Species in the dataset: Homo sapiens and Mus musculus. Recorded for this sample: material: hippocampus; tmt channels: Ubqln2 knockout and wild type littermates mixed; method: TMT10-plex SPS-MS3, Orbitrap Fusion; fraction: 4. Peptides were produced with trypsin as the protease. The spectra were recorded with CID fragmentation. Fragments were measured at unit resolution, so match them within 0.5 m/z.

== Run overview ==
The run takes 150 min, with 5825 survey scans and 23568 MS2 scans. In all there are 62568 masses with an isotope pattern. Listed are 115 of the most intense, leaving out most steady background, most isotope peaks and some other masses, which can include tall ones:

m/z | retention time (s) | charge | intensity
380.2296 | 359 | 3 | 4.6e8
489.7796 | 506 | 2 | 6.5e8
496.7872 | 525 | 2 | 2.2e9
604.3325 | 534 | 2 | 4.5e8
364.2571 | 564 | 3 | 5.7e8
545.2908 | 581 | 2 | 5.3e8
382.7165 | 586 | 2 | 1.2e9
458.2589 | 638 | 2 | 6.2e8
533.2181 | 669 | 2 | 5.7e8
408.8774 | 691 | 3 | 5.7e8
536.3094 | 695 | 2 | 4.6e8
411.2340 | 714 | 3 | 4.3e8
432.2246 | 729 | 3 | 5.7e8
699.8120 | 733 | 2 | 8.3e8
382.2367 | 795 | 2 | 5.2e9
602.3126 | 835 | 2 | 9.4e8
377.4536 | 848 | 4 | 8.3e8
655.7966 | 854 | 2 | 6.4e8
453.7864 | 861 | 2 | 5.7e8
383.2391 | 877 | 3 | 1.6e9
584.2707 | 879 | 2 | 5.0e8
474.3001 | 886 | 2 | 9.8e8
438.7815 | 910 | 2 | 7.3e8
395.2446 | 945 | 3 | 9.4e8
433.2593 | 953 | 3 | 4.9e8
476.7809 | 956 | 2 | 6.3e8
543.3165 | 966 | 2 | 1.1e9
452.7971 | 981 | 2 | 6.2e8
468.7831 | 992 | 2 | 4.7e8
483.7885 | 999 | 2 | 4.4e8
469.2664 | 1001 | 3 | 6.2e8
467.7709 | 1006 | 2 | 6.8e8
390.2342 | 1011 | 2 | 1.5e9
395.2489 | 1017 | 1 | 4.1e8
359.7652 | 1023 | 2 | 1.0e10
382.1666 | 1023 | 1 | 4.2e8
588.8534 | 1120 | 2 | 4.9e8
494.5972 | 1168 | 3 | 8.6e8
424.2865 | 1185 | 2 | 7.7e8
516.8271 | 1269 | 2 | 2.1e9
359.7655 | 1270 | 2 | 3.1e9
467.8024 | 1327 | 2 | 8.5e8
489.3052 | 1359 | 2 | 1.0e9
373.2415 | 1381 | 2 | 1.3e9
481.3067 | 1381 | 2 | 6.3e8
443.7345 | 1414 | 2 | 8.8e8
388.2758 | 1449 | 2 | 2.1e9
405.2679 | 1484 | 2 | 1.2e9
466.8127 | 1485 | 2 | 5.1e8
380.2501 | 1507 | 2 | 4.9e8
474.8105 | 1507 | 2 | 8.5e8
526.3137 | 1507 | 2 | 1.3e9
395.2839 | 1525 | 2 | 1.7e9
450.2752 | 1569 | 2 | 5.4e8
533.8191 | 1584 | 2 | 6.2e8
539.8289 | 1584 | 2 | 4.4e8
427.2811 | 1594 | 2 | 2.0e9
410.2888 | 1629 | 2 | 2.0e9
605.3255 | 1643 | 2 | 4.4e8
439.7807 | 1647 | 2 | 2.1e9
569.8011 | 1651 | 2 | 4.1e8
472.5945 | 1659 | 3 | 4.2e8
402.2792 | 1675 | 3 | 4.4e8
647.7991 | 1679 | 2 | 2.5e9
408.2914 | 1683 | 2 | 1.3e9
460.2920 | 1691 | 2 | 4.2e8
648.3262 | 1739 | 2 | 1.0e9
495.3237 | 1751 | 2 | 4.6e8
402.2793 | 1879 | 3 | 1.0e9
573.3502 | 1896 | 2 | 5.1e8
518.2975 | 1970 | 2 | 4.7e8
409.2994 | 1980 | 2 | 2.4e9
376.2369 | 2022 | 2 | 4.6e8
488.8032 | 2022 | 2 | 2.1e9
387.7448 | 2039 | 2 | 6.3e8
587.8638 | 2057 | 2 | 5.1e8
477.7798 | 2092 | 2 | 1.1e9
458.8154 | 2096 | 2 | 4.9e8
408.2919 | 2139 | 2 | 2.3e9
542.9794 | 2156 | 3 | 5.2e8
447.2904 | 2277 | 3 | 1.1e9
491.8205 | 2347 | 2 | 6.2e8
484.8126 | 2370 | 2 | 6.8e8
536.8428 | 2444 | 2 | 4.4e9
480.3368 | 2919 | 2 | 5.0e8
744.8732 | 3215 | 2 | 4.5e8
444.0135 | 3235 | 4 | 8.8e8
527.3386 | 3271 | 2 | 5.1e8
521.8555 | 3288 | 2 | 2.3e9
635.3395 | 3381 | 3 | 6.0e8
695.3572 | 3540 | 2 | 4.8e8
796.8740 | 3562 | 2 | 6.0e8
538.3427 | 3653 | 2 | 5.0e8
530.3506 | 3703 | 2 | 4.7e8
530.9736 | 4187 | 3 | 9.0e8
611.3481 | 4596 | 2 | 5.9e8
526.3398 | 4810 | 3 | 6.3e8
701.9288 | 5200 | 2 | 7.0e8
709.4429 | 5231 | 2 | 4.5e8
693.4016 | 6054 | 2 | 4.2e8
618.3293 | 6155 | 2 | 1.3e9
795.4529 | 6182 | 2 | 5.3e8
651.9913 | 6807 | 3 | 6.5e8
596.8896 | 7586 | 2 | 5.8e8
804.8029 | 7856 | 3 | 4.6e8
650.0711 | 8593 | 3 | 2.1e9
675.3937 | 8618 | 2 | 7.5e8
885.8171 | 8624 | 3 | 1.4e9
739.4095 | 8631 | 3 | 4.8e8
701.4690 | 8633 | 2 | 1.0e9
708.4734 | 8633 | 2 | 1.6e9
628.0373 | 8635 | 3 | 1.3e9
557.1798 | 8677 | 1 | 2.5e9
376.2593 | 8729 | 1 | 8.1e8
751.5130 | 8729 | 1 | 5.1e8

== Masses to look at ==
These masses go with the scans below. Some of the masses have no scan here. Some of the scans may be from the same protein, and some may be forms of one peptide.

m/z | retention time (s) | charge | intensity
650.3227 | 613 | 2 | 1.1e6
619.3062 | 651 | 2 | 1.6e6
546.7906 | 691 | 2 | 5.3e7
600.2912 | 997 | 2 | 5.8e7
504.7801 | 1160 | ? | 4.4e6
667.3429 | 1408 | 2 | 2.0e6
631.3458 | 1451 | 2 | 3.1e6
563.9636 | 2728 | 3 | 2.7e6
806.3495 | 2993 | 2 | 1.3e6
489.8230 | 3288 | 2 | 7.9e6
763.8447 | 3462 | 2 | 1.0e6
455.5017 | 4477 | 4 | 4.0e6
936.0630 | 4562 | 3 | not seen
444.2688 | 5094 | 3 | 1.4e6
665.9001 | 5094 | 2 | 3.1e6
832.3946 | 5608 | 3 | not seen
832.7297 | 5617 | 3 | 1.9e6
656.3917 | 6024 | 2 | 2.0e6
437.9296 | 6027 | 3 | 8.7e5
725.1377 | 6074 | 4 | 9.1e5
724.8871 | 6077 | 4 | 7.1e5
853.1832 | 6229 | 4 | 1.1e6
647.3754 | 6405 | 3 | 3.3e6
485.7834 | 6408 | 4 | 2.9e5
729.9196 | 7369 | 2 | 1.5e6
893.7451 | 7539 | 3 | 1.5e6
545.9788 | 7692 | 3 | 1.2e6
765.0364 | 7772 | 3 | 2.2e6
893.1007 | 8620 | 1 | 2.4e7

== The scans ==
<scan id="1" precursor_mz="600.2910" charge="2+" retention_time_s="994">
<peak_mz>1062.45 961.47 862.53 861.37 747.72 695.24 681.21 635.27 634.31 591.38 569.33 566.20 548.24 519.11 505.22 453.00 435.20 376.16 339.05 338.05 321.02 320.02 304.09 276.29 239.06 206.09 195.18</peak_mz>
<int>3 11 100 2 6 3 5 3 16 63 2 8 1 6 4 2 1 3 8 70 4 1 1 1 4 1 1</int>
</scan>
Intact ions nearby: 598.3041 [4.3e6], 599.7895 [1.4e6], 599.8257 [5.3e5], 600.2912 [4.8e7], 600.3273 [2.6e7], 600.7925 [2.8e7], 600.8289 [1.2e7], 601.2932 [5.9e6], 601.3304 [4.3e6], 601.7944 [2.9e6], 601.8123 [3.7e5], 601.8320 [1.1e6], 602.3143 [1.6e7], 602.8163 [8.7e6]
Proposed peptide: (tmt)-SSDDIDYR
P(correct): 99%
Protein: DmX-like protein 2 (Dmxl2, Q8BPN8)
Identified fragments: {"y2-NH3": 321.02, "y2": 338.05, "a2": 376.16, "y3": 453.00, "b3": 519.11, "y4-H2O": 548.24, "y4": 566.20, "precursor-H2O²⁺": 591.38, "b4": 634.31, "b4 M+1": 635.27, "y5": 681.21, "b6": 862.53}

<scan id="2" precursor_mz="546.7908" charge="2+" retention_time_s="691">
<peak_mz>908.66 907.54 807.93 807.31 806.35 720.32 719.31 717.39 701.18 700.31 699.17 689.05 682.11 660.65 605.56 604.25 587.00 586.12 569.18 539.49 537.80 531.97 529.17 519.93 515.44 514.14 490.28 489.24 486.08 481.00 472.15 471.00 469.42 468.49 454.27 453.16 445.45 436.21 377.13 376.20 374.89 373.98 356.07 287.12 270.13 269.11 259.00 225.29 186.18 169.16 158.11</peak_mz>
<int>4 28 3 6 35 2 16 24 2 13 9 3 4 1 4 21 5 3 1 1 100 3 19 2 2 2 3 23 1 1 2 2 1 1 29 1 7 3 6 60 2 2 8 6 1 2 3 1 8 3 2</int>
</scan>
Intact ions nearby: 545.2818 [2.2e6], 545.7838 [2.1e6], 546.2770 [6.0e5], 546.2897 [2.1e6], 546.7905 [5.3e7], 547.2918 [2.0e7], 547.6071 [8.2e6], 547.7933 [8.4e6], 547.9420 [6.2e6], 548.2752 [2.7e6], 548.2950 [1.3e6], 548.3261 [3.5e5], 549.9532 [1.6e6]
Proposed peptide: NATSDDIK(tmt)
P(correct): 99%
Protein: DnaJ homolog subfamily C member 5 (Dnajc5, P60904)
Identified fragments: {"b2-NH3": 169.16, "b2": 186.18, "a3": 259.00, "b3-H2O": 269.11, "b3": 287.12, "b4-H2O": 356.07, "b4": 373.98, "y1": 376.20, "y1 M+1": 377.13, "y6²⁺": 454.27, "b5 or y2": 489.24, "precursor-H2O²⁺": 537.80, "b6-H2O": 586.12, "b6 or y3": 604.25, "b7-H2O": 699.17, "b7-NH3": 700.31, "b7-NH3 M+1": 701.18, "b7": 717.39, "y4": 719.31, "y4 M+1": 720.32, "y5": 806.35, "y5 M+1": 807.31, "y6": 907.54, "y6 M+1": 908.66}

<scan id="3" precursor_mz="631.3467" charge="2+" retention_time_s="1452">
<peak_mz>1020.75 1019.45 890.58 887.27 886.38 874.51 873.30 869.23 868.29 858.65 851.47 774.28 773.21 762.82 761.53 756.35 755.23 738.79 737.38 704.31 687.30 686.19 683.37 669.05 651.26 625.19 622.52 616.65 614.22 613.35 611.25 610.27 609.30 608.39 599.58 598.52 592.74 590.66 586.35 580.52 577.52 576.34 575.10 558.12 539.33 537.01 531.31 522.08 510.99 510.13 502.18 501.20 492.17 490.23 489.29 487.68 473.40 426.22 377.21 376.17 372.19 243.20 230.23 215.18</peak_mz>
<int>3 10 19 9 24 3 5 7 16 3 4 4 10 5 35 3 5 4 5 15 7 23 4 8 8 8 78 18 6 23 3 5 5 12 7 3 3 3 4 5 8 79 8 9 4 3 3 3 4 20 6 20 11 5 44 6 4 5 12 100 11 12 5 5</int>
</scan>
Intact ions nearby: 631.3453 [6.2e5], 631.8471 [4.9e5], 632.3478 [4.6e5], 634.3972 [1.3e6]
Proposed peptide: LEEEGQSLK(tmt)
P(correct): 99%
Protein: Glial fibrillary acidic protein (Gfap, P03995)
Identified fragments: {"a2": 215.18, "b2": 243.20, "b3": 372.19, "y1": 376.17, "y1 M+1": 377.21, "y2": 489.29, "y2 M+1": 490.23, "b4": 501.20, "b4 M+1": 502.18, "y7²⁺": 510.13, "b5": 558.12, "y3": 576.34, "y3 M+1": 577.52, "precursor-H2O²⁺": 622.52, "b6": 686.19, "y4": 704.31, "b7-H2O": 755.23, "y5": 761.53, "b7": 773.21, "b7 M+1": 774.28, "b8-H2O": 868.29, "b8": 886.38, "b8 M+1": 887.27, "y6": 890.58, "y7": 1019.45}

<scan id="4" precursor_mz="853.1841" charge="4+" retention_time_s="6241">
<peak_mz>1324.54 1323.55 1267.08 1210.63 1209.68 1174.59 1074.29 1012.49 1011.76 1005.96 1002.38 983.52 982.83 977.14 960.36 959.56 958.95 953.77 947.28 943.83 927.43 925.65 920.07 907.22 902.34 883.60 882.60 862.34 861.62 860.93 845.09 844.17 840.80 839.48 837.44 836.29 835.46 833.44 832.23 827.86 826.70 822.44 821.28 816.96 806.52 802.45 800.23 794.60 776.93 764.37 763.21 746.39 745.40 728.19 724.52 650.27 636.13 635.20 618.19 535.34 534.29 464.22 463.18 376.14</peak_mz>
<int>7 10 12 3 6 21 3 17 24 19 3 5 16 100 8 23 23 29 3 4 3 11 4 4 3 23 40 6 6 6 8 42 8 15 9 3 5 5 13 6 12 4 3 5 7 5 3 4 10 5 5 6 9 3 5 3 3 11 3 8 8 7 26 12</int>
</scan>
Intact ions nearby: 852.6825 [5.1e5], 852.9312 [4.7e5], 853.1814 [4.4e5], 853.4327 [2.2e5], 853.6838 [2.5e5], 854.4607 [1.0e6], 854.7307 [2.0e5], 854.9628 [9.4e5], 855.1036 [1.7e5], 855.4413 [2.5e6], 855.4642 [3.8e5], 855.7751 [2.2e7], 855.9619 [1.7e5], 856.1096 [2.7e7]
Proposed peptide: (tmt)-NLDSSPETSSSMSSVPHSSSIANLQTASK(tmt) picked at isotope +2
P(correct): 90%
Protein: DmX-like protein 2 (Dmxl2, Q8BPN8)
Identified fragments: {"y1": 376.14, "y2": 463.18, "y2 M+1": 464.22, "y3": 534.29, "y4": 635.20, "y4 M+1": 636.13, "b5-H2O": 728.19, "y5-H2O": 745.40, "y5": 763.21, "b13²⁺": 776.93, "y14²⁺": 835.46, "y9": 1174.59, "b23²⁺": 1267.08, "b24²⁺": 1323.55}

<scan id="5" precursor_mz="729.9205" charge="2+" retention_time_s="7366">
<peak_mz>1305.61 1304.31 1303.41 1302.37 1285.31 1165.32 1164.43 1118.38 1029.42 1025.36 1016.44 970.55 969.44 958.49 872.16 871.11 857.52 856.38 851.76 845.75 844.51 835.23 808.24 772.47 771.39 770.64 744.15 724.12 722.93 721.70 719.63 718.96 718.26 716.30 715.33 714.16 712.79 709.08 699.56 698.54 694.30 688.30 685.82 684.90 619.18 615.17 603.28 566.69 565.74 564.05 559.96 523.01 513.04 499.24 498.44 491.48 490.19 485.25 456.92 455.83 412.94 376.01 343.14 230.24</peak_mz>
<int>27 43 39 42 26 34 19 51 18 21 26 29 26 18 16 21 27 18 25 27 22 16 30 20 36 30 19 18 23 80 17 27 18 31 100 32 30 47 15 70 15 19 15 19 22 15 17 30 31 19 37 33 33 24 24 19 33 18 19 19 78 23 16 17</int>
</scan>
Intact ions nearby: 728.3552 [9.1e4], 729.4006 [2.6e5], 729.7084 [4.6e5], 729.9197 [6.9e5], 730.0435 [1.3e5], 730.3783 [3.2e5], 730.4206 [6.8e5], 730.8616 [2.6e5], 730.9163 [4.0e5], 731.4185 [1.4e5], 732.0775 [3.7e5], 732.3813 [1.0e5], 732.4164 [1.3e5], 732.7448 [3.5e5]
Proposed peptide: (tmt)-MELLQIAQQR
P(correct): 50%
Alternative assignments: (tmt)-MELLQLAQQR 30%
Protein: Janus kinase and microtubule-interacting protein 3 (Jakmip3, Q5DTN8), if the peptide is right
Identified fragments (top candidate): {"y4-NH3 or y8²⁺": 485.25, "b2": 490.19, "b3": 603.28, "y5": 615.17, "a4": 688.30, "b4-H2O": 698.54, "b4-H2O M+1": 699.56, "b5": 844.51, "y7": 856.38, "y8": 969.44}

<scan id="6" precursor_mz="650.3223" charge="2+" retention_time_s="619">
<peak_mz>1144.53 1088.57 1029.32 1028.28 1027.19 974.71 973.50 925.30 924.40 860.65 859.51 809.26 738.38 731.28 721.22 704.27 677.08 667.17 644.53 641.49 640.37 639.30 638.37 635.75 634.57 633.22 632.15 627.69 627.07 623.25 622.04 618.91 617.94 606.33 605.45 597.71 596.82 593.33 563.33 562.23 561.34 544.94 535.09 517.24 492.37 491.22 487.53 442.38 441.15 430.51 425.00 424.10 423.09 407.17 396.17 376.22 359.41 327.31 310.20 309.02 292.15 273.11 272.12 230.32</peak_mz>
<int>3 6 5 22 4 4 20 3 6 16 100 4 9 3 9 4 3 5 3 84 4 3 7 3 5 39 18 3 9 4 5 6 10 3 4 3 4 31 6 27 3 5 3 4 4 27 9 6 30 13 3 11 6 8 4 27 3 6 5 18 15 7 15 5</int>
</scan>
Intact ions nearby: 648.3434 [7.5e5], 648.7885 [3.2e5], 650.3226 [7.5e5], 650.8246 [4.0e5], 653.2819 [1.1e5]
Proposed peptide: NPDNPEAADK(tmt)
P(correct): 99%
Protein: DnaJ homolog subfamily C member 5 (Dnajc5, P60904)
Identified fragments: {"b3-H2O": 309.02, "y1": 376.22, "b4-H2O": 423.09, "b4-NH3": 424.10, "b4-NH3 M+1": 425.00, "y6²⁺": 430.51, "b4": 441.15, "y7²⁺": 487.53, "y2": 491.22, "y2 M+1": 492.37, "y3": 562.23, "y3 M+1": 563.33, "y9²⁺": 593.33, "y4": 633.22, "precursor-H2O²⁺": 641.49, "b6": 667.17, "b7-NH3": 721.22, "b7": 738.38, "b8": 809.26, "y6": 859.51, "y6 M+1": 860.65, "b9": 924.40, "b9 M+1": 925.30, "y7": 973.50, "y8": 1088.57}

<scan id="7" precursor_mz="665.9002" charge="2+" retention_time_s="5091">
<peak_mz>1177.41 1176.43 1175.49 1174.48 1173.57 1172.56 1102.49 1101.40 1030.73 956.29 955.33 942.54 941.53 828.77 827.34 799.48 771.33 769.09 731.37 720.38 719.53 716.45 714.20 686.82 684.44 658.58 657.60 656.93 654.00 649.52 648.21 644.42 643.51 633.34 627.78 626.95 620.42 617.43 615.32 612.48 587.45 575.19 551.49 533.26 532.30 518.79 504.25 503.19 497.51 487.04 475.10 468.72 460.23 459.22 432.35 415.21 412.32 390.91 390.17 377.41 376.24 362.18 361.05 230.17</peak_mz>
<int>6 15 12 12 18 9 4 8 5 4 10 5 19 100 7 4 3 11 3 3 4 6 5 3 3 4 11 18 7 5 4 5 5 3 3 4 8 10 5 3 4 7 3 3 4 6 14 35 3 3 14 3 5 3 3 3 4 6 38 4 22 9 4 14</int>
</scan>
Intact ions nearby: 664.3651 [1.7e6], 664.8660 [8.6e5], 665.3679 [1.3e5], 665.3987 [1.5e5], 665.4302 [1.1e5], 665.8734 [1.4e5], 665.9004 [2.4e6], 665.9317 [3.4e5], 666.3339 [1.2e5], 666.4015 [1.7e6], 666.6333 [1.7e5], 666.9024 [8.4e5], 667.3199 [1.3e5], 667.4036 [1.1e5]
Proposed peptide: (tmt)-C(cam)LPNLQK(tmt)
P(correct): 99%
Protein: Leucine-rich repeat transmembrane neuronal protein 4 (Lrrtm4, Q80XG9)
Identified fragments: {"a1": 362.18, "y1": 376.24, "y1 M+1": 377.41, "b1": 390.17, "a2": 475.10, "b2": 503.19, "y2": 504.25, "y3": 617.43, "precursor-H2O²⁺": 656.93, "precursor-NH3²⁺": 657.60, "y4": 731.37, "b5": 827.34, "y6": 941.53, "y6 M+1": 942.54, "b6": 955.33, "b6 M+1": 956.29}

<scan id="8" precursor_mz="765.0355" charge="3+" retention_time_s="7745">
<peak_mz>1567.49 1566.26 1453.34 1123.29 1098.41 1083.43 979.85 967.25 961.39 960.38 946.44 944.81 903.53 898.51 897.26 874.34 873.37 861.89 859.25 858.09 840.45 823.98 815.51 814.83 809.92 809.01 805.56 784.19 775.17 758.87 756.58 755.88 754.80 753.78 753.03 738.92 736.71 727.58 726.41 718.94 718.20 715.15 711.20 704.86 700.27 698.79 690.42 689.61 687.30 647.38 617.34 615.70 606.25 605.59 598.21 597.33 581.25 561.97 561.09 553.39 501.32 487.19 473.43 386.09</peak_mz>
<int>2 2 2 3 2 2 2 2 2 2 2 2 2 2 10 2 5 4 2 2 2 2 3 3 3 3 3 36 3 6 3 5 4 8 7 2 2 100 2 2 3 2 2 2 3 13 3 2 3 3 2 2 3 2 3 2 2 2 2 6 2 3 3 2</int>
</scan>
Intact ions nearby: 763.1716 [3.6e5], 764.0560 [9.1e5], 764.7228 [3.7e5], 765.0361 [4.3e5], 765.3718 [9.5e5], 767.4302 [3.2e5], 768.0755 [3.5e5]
Proposed peptide: (tmt)-WASLADSYSDAGLPEDGPGR
P(correct): 99%
Protein: Centrosomal protein of 170 kDa protein B (Cep170b, Q80U49)
Identified fragments: {"y4": 386.09, "b2": 487.19, "y5": 501.32, "b4": 687.30, "b11²⁺": 698.79, "b12²⁺": 727.58, "b13²⁺": 784.19, "y8": 840.45, "b6": 873.37, "b6 M+1": 874.34, "y9": 897.26, "y11": 1083.43, "b8": 1123.29}

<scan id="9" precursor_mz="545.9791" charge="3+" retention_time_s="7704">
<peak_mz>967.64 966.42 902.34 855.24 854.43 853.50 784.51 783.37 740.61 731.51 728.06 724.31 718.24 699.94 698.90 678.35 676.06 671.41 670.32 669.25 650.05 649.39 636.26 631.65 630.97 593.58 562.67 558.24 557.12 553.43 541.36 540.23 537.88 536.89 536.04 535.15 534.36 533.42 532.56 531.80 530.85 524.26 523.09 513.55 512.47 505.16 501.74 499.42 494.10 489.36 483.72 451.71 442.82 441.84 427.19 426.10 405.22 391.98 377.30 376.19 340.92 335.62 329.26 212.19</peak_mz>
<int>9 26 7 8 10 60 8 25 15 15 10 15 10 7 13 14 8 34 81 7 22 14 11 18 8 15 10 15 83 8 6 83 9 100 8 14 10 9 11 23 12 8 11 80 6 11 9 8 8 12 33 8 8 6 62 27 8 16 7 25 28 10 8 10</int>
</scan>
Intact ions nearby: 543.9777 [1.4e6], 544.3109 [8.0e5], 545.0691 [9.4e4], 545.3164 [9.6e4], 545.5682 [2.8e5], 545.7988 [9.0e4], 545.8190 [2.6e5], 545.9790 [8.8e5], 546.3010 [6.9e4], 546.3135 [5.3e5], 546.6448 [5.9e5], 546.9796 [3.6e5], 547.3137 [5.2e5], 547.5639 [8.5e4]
Proposed peptide: (tmt)-LGLPNELLMNHR
P(correct): 99%
Protein: X-linked retinitis pigmentosa GTPase regulator (Rpgr, Q9R0X5)
Identified fragments: {"y5²⁺": 335.62, "y3": 426.10, "b6²⁺": 427.19, "b7²⁺": 483.72, "y8²⁺": 513.55, "y9-H2O²⁺": 553.43, "y4": 557.12, "y4 M+1": 558.24, "y9²⁺": 562.67, "y5": 670.32, "y5 M+1": 671.41, "b5": 724.31, "b11²⁺": 731.51, "y6": 783.37, "y6 M+1": 784.51, "b6": 853.50, "b6 M+1": 854.43, "b7": 966.42}

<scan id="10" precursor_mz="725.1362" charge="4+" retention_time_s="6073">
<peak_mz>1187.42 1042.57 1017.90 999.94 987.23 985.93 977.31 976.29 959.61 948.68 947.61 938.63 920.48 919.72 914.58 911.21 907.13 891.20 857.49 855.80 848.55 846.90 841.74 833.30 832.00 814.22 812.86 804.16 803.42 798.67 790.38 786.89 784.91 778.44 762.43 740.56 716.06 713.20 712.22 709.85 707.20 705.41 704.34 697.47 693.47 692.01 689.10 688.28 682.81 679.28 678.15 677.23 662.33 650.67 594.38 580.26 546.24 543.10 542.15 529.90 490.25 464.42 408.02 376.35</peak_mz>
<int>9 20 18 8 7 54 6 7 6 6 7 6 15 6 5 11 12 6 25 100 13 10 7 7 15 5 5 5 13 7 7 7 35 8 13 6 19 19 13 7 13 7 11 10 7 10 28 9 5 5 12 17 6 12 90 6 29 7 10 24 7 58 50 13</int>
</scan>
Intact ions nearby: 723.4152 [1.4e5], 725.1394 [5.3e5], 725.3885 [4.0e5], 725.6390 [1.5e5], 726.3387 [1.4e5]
Proposed peptide: (tmt)-SSSSVHLMEPQTTVVHNATDGIK(tmt) picked at isotope +1
P(correct): 40%
Alternative assignments: (tmt)-SSSSVHLMEPQTTVVHN(deam)ATDGIK(tmt) 35%; (tmt)-SSSSVHLMEPQ(deam)TTVVHNATDGIK(tmt) 10%
Protein: Calcium/calmodulin-dependent protein kinase II gamma (Camk2g, A0A286YCB8)
Identified fragments (top candidate): {"y1": 376.35, "b6²⁺": 408.02, "b7²⁺": 464.42, "b8²⁺": 529.90, "y3": 546.24, "b9²⁺": 594.38, "b5": 677.23, "b11²⁺": 707.20, "y5": 762.43, "b6": 814.22, "y21³⁺": 832.00, "y6": 833.30, "b14-H2O²⁺": 848.55, "y14²⁺": 855.80, "b14²⁺": 857.49, "b15²⁺": 907.13, "y15²⁺": 920.48, "y7": 947.61, "y16²⁺": 985.93, "b9": 1187.42}

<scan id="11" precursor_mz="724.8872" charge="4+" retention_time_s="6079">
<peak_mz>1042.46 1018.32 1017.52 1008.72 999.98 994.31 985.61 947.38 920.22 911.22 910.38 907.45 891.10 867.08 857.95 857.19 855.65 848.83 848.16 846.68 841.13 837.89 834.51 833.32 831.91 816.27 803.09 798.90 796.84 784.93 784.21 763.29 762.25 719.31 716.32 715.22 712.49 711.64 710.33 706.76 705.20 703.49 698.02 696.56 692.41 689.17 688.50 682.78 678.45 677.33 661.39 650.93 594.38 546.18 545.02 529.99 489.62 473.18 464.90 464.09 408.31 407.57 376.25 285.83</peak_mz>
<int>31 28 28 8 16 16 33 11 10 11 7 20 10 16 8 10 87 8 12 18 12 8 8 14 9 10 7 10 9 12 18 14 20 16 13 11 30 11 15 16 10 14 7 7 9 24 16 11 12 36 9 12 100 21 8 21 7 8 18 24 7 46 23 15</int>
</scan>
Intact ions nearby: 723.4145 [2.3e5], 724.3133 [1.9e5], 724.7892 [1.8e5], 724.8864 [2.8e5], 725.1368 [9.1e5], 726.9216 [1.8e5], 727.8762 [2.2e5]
Proposed peptide: (tmt)-SSSSVHLMEPQTTVVHNATDGIK(tmt)
P(correct): 99%
Protein: Calcium/calmodulin-dependent protein kinase II gamma (Camk2g, A0A286YCB8)
Identified fragments: {"y1": 376.25, "b6²⁺": 407.57, "b3-H2O": 473.18, "y3": 546.18, "b9²⁺": 594.38, "y4": 661.39, "b5": 677.33, "b5 M+1": 678.45, "y11²⁺": 692.41, "b11²⁺": 706.76, "y5": 762.25, "y21³⁺": 831.91, "y6": 833.32, "y6 M+1": 834.51, "y14²⁺": 855.65, "y15²⁺": 920.22, "y7": 947.38, "y16²⁺": 985.61, "y17²⁺": 1042.46}

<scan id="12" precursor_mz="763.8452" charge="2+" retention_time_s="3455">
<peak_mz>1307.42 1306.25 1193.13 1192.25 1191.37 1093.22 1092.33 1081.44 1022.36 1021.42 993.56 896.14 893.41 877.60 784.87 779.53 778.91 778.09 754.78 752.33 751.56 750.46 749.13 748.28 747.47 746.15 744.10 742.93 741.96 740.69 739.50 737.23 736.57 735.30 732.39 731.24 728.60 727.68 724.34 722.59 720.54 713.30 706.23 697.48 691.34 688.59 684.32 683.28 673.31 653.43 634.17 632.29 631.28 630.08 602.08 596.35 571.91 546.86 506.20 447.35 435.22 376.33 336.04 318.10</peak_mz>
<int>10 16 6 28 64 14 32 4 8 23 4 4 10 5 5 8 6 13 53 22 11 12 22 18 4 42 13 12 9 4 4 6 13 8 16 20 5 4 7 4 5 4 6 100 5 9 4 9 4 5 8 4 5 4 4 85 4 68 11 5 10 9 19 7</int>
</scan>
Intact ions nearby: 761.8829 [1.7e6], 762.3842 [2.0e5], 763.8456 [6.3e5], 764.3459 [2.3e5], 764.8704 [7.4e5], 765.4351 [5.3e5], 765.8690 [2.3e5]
Proposed peptide: (tmt)-SENAFDQAVDSD
P(correct): 99%
Protein: Ectonucleoside triphosphate diphosphohydrolase 3 (Entpd3, Q8BFW6)
Identified fragments: {"y3": 336.04, "y4": 435.22, "y5": 506.20, "b4": 631.28, "y6": 634.17, "y7": 749.13, "precursor-H2O²⁺": 754.78, "b5": 778.09, "b5 M+1": 778.91, "b6": 893.41, "y8": 896.14, "b7": 1021.42, "b7 M+1": 1022.36, "y10": 1081.44, "b8": 1092.33, "b8 M+1": 1093.22, "b9": 1191.37, "b9 M+1": 1192.25, "b10": 1306.25, "b10 M+1": 1307.42}

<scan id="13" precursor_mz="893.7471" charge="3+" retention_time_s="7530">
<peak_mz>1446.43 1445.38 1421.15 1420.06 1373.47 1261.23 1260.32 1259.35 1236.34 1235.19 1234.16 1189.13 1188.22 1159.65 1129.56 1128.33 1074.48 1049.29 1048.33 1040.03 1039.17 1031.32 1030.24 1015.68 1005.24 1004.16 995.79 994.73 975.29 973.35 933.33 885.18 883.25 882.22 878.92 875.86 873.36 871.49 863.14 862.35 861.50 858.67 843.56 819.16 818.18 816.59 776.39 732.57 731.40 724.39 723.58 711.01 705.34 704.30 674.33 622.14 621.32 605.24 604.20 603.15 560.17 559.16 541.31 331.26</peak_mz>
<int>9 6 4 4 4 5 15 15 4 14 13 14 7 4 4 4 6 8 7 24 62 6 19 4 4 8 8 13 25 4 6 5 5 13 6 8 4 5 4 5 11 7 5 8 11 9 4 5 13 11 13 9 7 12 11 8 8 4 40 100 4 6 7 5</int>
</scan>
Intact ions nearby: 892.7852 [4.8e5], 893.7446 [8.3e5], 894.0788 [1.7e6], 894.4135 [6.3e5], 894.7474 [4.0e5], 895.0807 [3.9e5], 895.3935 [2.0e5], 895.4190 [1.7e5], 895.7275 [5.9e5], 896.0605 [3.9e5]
Proposed peptide: (tmt)-TPLYGQPSWWGEDDSGAPSEDR
P(correct): 99%
Protein: Centrosomal protein of 170 kDa protein B (Cep170b, Q80U49)
Identified fragments: {"b1": 331.26, "b3": 541.31, "y5": 603.15, "y5 M+1": 604.20, "y6": 674.33, "b4": 704.30, "y13²⁺": 711.01, "y7": 731.40, "y7 M+1": 732.57, "b12²⁺": 816.59, "y8": 818.18, "y8 M+1": 819.16, "b6-H2O": 871.49, "y9": 933.33, "b15²⁺": 975.29, "y10-H2O or b17-H2O²⁺": 1030.24, "b17²⁺": 1039.17, "y10": 1048.33, "y12": 1234.16, "b9": 1259.35}

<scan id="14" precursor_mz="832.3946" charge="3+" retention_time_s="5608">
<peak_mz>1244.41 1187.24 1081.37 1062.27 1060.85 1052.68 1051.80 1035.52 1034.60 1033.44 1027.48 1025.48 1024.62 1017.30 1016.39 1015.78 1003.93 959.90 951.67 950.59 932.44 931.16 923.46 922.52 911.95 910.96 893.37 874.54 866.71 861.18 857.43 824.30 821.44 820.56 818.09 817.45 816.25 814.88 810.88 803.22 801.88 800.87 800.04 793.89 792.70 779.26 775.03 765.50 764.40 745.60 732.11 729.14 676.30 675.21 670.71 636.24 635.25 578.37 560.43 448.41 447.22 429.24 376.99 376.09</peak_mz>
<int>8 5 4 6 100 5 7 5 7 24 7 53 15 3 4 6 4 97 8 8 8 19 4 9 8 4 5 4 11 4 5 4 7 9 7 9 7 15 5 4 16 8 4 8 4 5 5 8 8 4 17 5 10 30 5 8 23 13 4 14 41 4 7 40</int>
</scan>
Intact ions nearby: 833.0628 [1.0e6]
Proposed peptide: (tmt)-TDQTPC(cam)TPEDDLEEGMAK(tmt)
P(correct): 99%
Protein: Janus kinase and microtubule-interacting protein 3 (Jakmip3, Q5DTN8)
Identified fragments: {"y1": 376.09, "y1 M+1": 376.99, "y2": 447.22, "y2 M+1": 448.41, "y3": 578.37, "y4": 635.25, "y4 M+1": 636.24, "b4": 675.21, "b4 M+1": 676.30, "y11²⁺": 732.11, "y5": 764.40, "b12²⁺": 801.88, "b13²⁺": 866.71, "y6": 893.37, "y14²⁺": 910.96, "b14²⁺": 931.16, "b6": 932.44, "b15²⁺": 959.90, "y16²⁺": 1025.48, "b7": 1033.44, "b7 M+1": 1034.60, "b17²⁺": 1060.85}

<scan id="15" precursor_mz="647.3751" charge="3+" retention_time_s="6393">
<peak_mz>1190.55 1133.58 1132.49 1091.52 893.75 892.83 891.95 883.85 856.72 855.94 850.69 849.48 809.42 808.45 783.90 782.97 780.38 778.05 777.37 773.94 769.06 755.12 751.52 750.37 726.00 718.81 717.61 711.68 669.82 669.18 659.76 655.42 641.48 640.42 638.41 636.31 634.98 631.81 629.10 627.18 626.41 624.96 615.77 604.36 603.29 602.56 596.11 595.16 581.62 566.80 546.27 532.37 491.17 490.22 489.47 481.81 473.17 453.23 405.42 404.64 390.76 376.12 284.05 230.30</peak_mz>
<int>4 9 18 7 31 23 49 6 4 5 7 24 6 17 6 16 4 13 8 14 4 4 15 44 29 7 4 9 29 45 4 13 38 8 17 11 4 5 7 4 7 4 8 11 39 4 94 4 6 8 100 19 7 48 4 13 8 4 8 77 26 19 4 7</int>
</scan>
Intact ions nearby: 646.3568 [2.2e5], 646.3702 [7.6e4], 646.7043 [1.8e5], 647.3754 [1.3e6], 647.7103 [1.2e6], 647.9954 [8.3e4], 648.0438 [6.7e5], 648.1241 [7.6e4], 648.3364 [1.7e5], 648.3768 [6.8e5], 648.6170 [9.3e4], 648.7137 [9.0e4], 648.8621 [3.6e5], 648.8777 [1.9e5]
Proposed peptide: (tmt)-REDGRFTVFLNK(tmt)
P(correct): 90%
Identified fragments: {"y1": 376.12, "y2-NH3": 473.17, "y2": 490.22, "y2 M+1": 491.17, "b7²⁺": 546.27, "b8²⁺": 596.11, "y3": 603.29, "y3 M+1": 604.36, "precursor-H2O³⁺": 641.48, "b9²⁺": 669.18, "b10²⁺": 726.00, "y4": 750.37, "y4 M+1": 751.52, "b11-H2O²⁺": 773.94, "y11²⁺": 778.05, "b11²⁺": 782.97, "y5": 849.48, "b7": 1091.52, "b8": 1190.55}

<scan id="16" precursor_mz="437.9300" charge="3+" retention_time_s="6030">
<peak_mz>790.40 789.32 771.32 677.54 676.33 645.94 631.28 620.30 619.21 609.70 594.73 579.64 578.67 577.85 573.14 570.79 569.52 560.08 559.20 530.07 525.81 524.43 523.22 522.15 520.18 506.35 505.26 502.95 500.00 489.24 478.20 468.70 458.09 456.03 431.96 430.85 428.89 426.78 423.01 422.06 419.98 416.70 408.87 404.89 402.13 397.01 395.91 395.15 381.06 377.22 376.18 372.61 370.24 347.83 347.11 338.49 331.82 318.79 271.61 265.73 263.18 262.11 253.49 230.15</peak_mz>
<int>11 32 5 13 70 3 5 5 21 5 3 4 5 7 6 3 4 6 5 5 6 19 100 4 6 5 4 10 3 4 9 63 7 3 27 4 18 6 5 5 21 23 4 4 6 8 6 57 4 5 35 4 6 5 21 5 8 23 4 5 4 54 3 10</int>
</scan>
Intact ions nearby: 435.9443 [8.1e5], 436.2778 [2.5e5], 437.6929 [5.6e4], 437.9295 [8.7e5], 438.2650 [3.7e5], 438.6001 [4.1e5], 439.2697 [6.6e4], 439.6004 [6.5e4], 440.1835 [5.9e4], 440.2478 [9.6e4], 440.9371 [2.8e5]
Proposed peptide: (tmt)-EFIGIM(ox)K(tmt)
P(correct): 99%
Protein: Calcium uptake protein 3, mitochondrial (Micu3, Q9CTY5)
Identified fragments: {"y2²⁺": 262.11, "y3²⁺": 318.79, "y4²⁺": 347.11, "y1": 376.18, "y1 M+1": 377.22, "b5²⁺": 395.15, "precursor-H2O³⁺": 431.96, "b6²⁺": 468.70, "a2": 478.20, "y2-H2O": 505.26, "y2": 523.22, "b3": 619.21, "b3 M+1": 620.30, "b4": 676.33, "b5": 789.32, "b5 M+1": 790.40}

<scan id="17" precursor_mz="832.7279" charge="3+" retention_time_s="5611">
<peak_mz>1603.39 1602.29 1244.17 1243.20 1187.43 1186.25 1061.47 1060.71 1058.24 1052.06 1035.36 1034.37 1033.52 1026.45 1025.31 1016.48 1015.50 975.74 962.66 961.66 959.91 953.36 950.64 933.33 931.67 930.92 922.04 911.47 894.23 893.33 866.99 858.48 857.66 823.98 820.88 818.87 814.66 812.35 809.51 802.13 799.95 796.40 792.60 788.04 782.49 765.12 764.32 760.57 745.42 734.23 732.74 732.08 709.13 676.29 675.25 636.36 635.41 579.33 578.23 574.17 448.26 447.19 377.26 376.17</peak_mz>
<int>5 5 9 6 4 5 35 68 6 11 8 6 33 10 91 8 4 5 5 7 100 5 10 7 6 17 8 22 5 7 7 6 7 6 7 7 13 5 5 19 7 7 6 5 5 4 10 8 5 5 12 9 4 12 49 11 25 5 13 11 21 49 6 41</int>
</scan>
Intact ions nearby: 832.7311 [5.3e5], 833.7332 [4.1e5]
Proposed peptide: (tmt)-TDQTPC(cam)TPEDDLEEGMAK(tmt) picked at isotope +1
P(correct): 99%
Protein: Janus kinase and microtubule-interacting protein 3 (Jakmip3, Q5DTN8)
Identified fragments: {"y1": 376.17, "y1 M+1": 377.26, "y2": 447.19, "b3": 574.17, "y3": 578.23, "y3 M+1": 579.33, "y4": 635.41, "y4 M+1": 636.36, "b4": 675.25, "b4 M+1": 676.29, "y11²⁺": 732.08, "b11²⁺": 745.42, "y5": 764.32, "y12²⁺": 782.49, "b12²⁺": 802.13, "y6": 893.33, "y6 M+1": 894.23, "b14-H2O²⁺": 922.04, "b14²⁺": 930.92, "b15²⁺": 959.91, "y16²⁺ or b16²⁺": 1025.31, "b7": 1033.52, "b7 M+1": 1034.37, "b17²⁺": 1060.71}

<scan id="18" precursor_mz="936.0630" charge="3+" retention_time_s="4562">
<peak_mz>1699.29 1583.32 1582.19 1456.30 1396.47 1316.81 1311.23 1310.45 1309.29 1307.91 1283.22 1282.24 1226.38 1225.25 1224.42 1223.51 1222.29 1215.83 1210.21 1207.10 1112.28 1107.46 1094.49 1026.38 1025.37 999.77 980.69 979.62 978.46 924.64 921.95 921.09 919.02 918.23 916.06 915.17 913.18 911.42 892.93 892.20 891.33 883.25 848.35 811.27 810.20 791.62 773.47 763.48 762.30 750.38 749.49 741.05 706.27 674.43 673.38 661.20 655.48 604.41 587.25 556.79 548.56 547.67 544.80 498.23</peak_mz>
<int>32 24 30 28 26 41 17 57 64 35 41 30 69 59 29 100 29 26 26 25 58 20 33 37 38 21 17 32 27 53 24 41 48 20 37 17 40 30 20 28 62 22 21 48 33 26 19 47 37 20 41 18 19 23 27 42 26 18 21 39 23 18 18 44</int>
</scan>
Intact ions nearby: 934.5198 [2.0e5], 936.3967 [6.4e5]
Proposed peptide: (tmt)-C(cam)C(cam)METNSLGNTSDESETYHWR
P(correct): 99%
Protein: DmX-like protein 2 (Dmxl2, Q8BPN8)
Identified fragments: {"y3": 498.23, "y10²⁺": 655.48, "y4": 661.20, "y11²⁺": 706.27, "b11²⁺": 749.49, "y5": 762.30, "y13²⁺": 791.62, "b4": 810.20, "y14²⁺": 848.35, "y6": 891.33, "y6 M+1": 892.20, "b5": 911.42, "b14²⁺": 915.17, "y7": 978.46, "b6": 1025.37, "y8": 1107.46, "b7": 1112.28, "y9": 1222.29, "b19²⁺": 1223.51, "b8": 1225.25, "y10": 1309.29, "y10 M+1": 1310.45, "b20²⁺": 1316.81, "b10": 1396.47}

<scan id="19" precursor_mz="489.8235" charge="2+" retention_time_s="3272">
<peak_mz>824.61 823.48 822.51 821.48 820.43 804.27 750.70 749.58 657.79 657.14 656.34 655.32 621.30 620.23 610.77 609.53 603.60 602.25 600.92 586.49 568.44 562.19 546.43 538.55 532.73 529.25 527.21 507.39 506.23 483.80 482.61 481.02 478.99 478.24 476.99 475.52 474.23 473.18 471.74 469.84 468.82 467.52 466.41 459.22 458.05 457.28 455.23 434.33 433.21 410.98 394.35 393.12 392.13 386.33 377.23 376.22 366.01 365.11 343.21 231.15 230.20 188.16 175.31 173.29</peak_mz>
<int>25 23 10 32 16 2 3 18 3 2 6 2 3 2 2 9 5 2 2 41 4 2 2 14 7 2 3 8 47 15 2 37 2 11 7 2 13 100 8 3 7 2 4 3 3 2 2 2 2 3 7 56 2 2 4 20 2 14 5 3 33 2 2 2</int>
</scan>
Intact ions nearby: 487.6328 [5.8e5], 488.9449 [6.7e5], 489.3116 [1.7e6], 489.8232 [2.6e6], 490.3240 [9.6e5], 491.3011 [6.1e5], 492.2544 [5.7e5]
Proposed peptide: not identified

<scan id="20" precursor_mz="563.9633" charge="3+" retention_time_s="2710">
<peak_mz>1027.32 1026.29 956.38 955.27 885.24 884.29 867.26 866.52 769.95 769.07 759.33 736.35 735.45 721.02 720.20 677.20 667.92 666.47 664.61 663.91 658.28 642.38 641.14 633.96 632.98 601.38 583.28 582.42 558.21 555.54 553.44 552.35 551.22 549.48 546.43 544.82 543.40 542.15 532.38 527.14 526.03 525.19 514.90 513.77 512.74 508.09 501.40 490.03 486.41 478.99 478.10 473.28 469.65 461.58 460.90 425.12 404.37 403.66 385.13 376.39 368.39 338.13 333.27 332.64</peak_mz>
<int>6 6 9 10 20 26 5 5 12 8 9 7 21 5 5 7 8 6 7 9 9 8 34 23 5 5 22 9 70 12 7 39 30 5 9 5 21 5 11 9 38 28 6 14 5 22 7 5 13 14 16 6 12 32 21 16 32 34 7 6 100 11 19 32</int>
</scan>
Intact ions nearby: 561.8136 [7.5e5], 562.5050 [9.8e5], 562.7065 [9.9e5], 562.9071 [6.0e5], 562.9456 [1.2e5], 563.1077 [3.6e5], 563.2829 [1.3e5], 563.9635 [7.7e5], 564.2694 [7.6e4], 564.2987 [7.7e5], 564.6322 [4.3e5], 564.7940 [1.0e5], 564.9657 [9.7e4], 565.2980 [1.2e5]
Proposed peptide: (tmt)-HALLAADQDTSYR
P(correct): 99%
Protein: DmX-like protein 2 (Dmxl2, Q8BPN8)
Identified fragments: {"b4²⁺": 332.64, "y2": 338.13, "b5²⁺": 368.39, "y6²⁺": 385.13, "b6²⁺": 403.66, "y3": 425.12, "b7²⁺": 461.58, "y8²⁺": 478.10, "y9²⁺": 513.77, "b8²⁺": 525.19, "y4": 526.03, "y4 M+1": 527.14, "b3": 551.22, "precursor-H2O³⁺": 558.21, "b9²⁺": 583.28, "y5": 641.14, "b5": 735.45, "b5 M+1": 736.35, "y7-NH3": 867.26, "y7": 884.29, "y8": 955.27, "y9": 1026.29}

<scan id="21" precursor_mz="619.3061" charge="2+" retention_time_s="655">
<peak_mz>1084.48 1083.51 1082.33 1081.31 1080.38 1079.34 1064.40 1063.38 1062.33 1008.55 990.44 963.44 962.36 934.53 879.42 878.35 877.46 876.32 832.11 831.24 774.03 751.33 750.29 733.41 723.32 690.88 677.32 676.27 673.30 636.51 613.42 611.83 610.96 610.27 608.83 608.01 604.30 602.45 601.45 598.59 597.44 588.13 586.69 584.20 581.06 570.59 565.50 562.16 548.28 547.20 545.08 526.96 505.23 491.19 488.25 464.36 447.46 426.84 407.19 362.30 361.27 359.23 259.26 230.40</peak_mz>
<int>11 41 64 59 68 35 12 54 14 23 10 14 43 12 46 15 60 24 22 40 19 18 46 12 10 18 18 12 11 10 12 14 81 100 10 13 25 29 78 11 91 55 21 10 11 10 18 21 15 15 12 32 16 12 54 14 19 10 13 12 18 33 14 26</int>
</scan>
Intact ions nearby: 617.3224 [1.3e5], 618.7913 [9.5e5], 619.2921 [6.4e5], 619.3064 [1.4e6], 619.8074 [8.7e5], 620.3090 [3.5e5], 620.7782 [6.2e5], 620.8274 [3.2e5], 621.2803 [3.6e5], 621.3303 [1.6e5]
Proposed peptide: (tmt)-EENATGMTR
P(correct): 99%
Protein: N6-Methyl-AMP deaminase (Mapda, Q80SY6)
Identified fragments: {"b1": 359.23, "y3": 407.19, "y4": 464.36, "b2": 488.25, "y5-H2O": 547.20, "b3-H2O": 584.20, "precursor-H2O²⁺": 610.27, "b4": 673.30, "y7": 750.29, "y7 M+1": 751.33, "b6": 831.24, "b6 M+1": 832.11, "y8": 879.42, "b7": 962.36, "b7 M+1": 963.44, "b8": 1063.38, "b8 M+1": 1064.40}

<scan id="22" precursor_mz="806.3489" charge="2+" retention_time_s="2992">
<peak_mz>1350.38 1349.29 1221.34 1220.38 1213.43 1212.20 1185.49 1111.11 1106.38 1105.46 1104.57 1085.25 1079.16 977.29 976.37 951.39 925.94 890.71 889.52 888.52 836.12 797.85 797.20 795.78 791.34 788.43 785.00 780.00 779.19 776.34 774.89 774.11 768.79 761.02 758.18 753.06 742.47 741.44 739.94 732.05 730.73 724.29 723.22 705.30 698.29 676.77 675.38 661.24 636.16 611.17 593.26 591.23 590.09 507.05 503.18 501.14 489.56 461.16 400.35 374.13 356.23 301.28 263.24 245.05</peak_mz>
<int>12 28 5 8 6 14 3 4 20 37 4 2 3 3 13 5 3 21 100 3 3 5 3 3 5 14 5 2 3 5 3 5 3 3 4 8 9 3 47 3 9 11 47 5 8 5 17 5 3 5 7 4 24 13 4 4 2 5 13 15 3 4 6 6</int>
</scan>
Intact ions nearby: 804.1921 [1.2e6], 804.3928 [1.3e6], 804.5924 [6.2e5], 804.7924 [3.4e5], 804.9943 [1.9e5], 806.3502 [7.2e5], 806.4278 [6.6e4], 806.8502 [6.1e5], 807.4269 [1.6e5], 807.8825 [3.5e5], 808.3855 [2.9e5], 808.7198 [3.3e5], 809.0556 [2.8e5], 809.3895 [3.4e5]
Proposed peptide: (tmt)-AVTC(cam)DISEDEED
P(correct): 99%
Protein: Choline-phosphate cytidylyltransferase A (Pcyt1a, P49586)
Identified fragments: {"y2-H2O": 245.05, "b1": 301.28, "y3-H2O": 374.13, "b2": 400.35, "b3": 501.14, "y4": 507.05, "y5": 636.16, "b4": 661.24, "y6": 723.22, "y6 M+1": 724.29, "b5-H2O": 758.18, "b5": 776.34, "y7": 836.12, "b6": 889.52, "b6 M+1": 890.71, "y8": 951.39, "b7": 976.37, "b7 M+1": 977.29, "b8": 1105.46, "b8 M+1": 1106.38, "y10": 1212.20, "b9": 1220.38, "b9 M+1": 1221.34, "b10": 1349.29, "b10 M+1": 1350.38}

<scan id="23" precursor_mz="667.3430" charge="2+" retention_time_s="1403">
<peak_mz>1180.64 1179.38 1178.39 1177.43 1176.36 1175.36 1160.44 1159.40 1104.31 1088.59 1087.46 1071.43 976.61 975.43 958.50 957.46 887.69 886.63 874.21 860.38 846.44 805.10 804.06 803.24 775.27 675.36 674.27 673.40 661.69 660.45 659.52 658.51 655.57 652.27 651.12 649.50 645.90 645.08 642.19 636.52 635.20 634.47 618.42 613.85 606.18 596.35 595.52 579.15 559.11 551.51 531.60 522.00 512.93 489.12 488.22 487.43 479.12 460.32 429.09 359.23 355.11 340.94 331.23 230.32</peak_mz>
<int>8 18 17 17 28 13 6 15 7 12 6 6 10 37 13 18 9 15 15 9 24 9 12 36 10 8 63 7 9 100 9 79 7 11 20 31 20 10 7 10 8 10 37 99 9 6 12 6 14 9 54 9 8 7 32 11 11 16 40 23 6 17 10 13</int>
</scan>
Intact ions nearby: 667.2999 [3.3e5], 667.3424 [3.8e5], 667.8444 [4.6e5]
Proposed peptide: (tmt)-Q(deam)EADEATLAR
P(correct): 95%
Protein: Glial fibrillary acidic protein (Gfap, P03995)
Identified fragments: {"a1": 331.23, "y3 or b1": 359.23, "y4 or a2": 460.32, "b2": 488.22, "b2 M+1": 489.12, "y6-H2O": 642.19, "precursor-H2O²⁺": 658.51, "y6": 660.45, "b4": 674.27, "b4 M+1": 675.36, "y7 or a5": 775.27, "b5": 803.24, "b5 M+1": 804.06, "y8": 846.44, "b7-H2O or y9-H2O": 957.46, "y9": 975.43, "y9 M+1": 976.61, "b8-NH3": 1071.43, "b8": 1088.59, "b9": 1159.40, "b9 M+1": 1160.44}

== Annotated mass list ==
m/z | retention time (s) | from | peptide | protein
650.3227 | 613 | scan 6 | NPDNPEAADK(tmt) | Dnajc5
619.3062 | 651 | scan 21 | (tmt)-EENATGMTR | Mapda
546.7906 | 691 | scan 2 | NATSDDIK(tmt) | Dnajc5
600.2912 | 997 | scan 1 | (tmt)-SSDDIDYR | Dmxl2
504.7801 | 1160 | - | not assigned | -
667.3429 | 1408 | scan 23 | (tmt)-Q(deam)EADEATLAR | Gfap
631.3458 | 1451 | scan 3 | LEEEGQSLK(tmt) | Gfap
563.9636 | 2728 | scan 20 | (tmt)-HALLAADQDTSYR | Dmxl2
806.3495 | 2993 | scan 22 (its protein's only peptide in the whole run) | (tmt)-AVTC(cam)DISEDEED | Pcyt1a (rests on one peptide)
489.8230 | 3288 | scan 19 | not assigned | -
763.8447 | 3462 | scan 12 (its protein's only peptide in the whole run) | (tmt)-SENAFDQAVDSD | Entpd3 (rests on one peptide)
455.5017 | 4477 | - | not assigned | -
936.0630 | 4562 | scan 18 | (tmt)-C(cam)C(cam)METNSLGNTSDESETYHWR | Dmxl2
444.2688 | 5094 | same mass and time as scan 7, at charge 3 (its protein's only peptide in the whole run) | (tmt)-C(cam)LPNLQK(tmt) | Lrrtm4 (rests on one peptide)
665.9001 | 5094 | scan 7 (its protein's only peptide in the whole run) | (tmt)-C(cam)LPNLQK(tmt) | Lrrtm4 (rests on one peptide)
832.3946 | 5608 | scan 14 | (tmt)-TDQTPC(cam)TPEDDLEEGMAK(tmt) | Jakmip3
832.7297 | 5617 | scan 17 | (tmt)-TDQTPC(cam)TPEDDLEEGMAK(tmt) picked at isotope +1 | Jakmip3
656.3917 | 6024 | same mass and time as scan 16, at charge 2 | (tmt)-EFIGIM(ox)K(tmt) | Micu3
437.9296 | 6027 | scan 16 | (tmt)-EFIGIM(ox)K(tmt) | Micu3
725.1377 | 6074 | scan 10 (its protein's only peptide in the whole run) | (tmt)-SSSSVHLMEPQTTVVHNATDGIK(tmt) picked at isotope +1 (modification uncertain) | Camk2g (rests on one peptide)
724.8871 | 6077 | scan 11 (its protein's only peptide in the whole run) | (tmt)-SSSSVHLMEPQTTVVHNATDGIK(tmt) | Camk2g (rests on one peptide)
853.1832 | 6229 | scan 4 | (tmt)-NLDSSPETSSSMSSVPHSSSIANLQTASK(tmt) picked at isotope +2 | Dmxl2
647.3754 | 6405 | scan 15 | (tmt)-REDGRFTVFLNK(tmt) | -
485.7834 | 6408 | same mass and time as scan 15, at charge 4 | (tmt)-REDGRFTVFLNK(tmt) | -
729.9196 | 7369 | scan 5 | (tmt)-MELLQIAQQR (uncertain) | Jakmip3, if the peptide is right
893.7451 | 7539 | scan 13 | (tmt)-TPLYGQPSWWGEDDSGAPSEDR | Cep170b
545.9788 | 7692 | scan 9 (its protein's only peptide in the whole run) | (tmt)-LGLPNELLMNHR | Rpgr (rests on one peptide)
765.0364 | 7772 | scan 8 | (tmt)-WASLADSYSDAGLPEDGPGR | Cep170b
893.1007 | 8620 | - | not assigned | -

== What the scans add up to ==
- Scans 1, 4, 18 and 20: 4 peptides of DmX-like protein 2 (Dmxl2, Q8BPN8). These scans cover residues 942-970, 1030-1050, 1431-1443 and 2707-2714 of its 3032 residues.
- Scans 2 and 6: 2 peptides of DnaJ homolog subfamily C member 5 (Dnajc5, P60904). These scans cover residues 25-32 and 47-56 of its 198 residues.
- Scans 3 and 23: 2 peptides of Glial fibrillary acidic protein (Gfap, P03995). These scans cover residues 171-180 and 328-336 of its 430 residues.
- Scans 8 and 13: 2 peptides of Centrosomal protein of 170 kDa protein B (Cep170b, Q80U49). These scans cover residues 164-185 and 663-682 of its 1574 residues.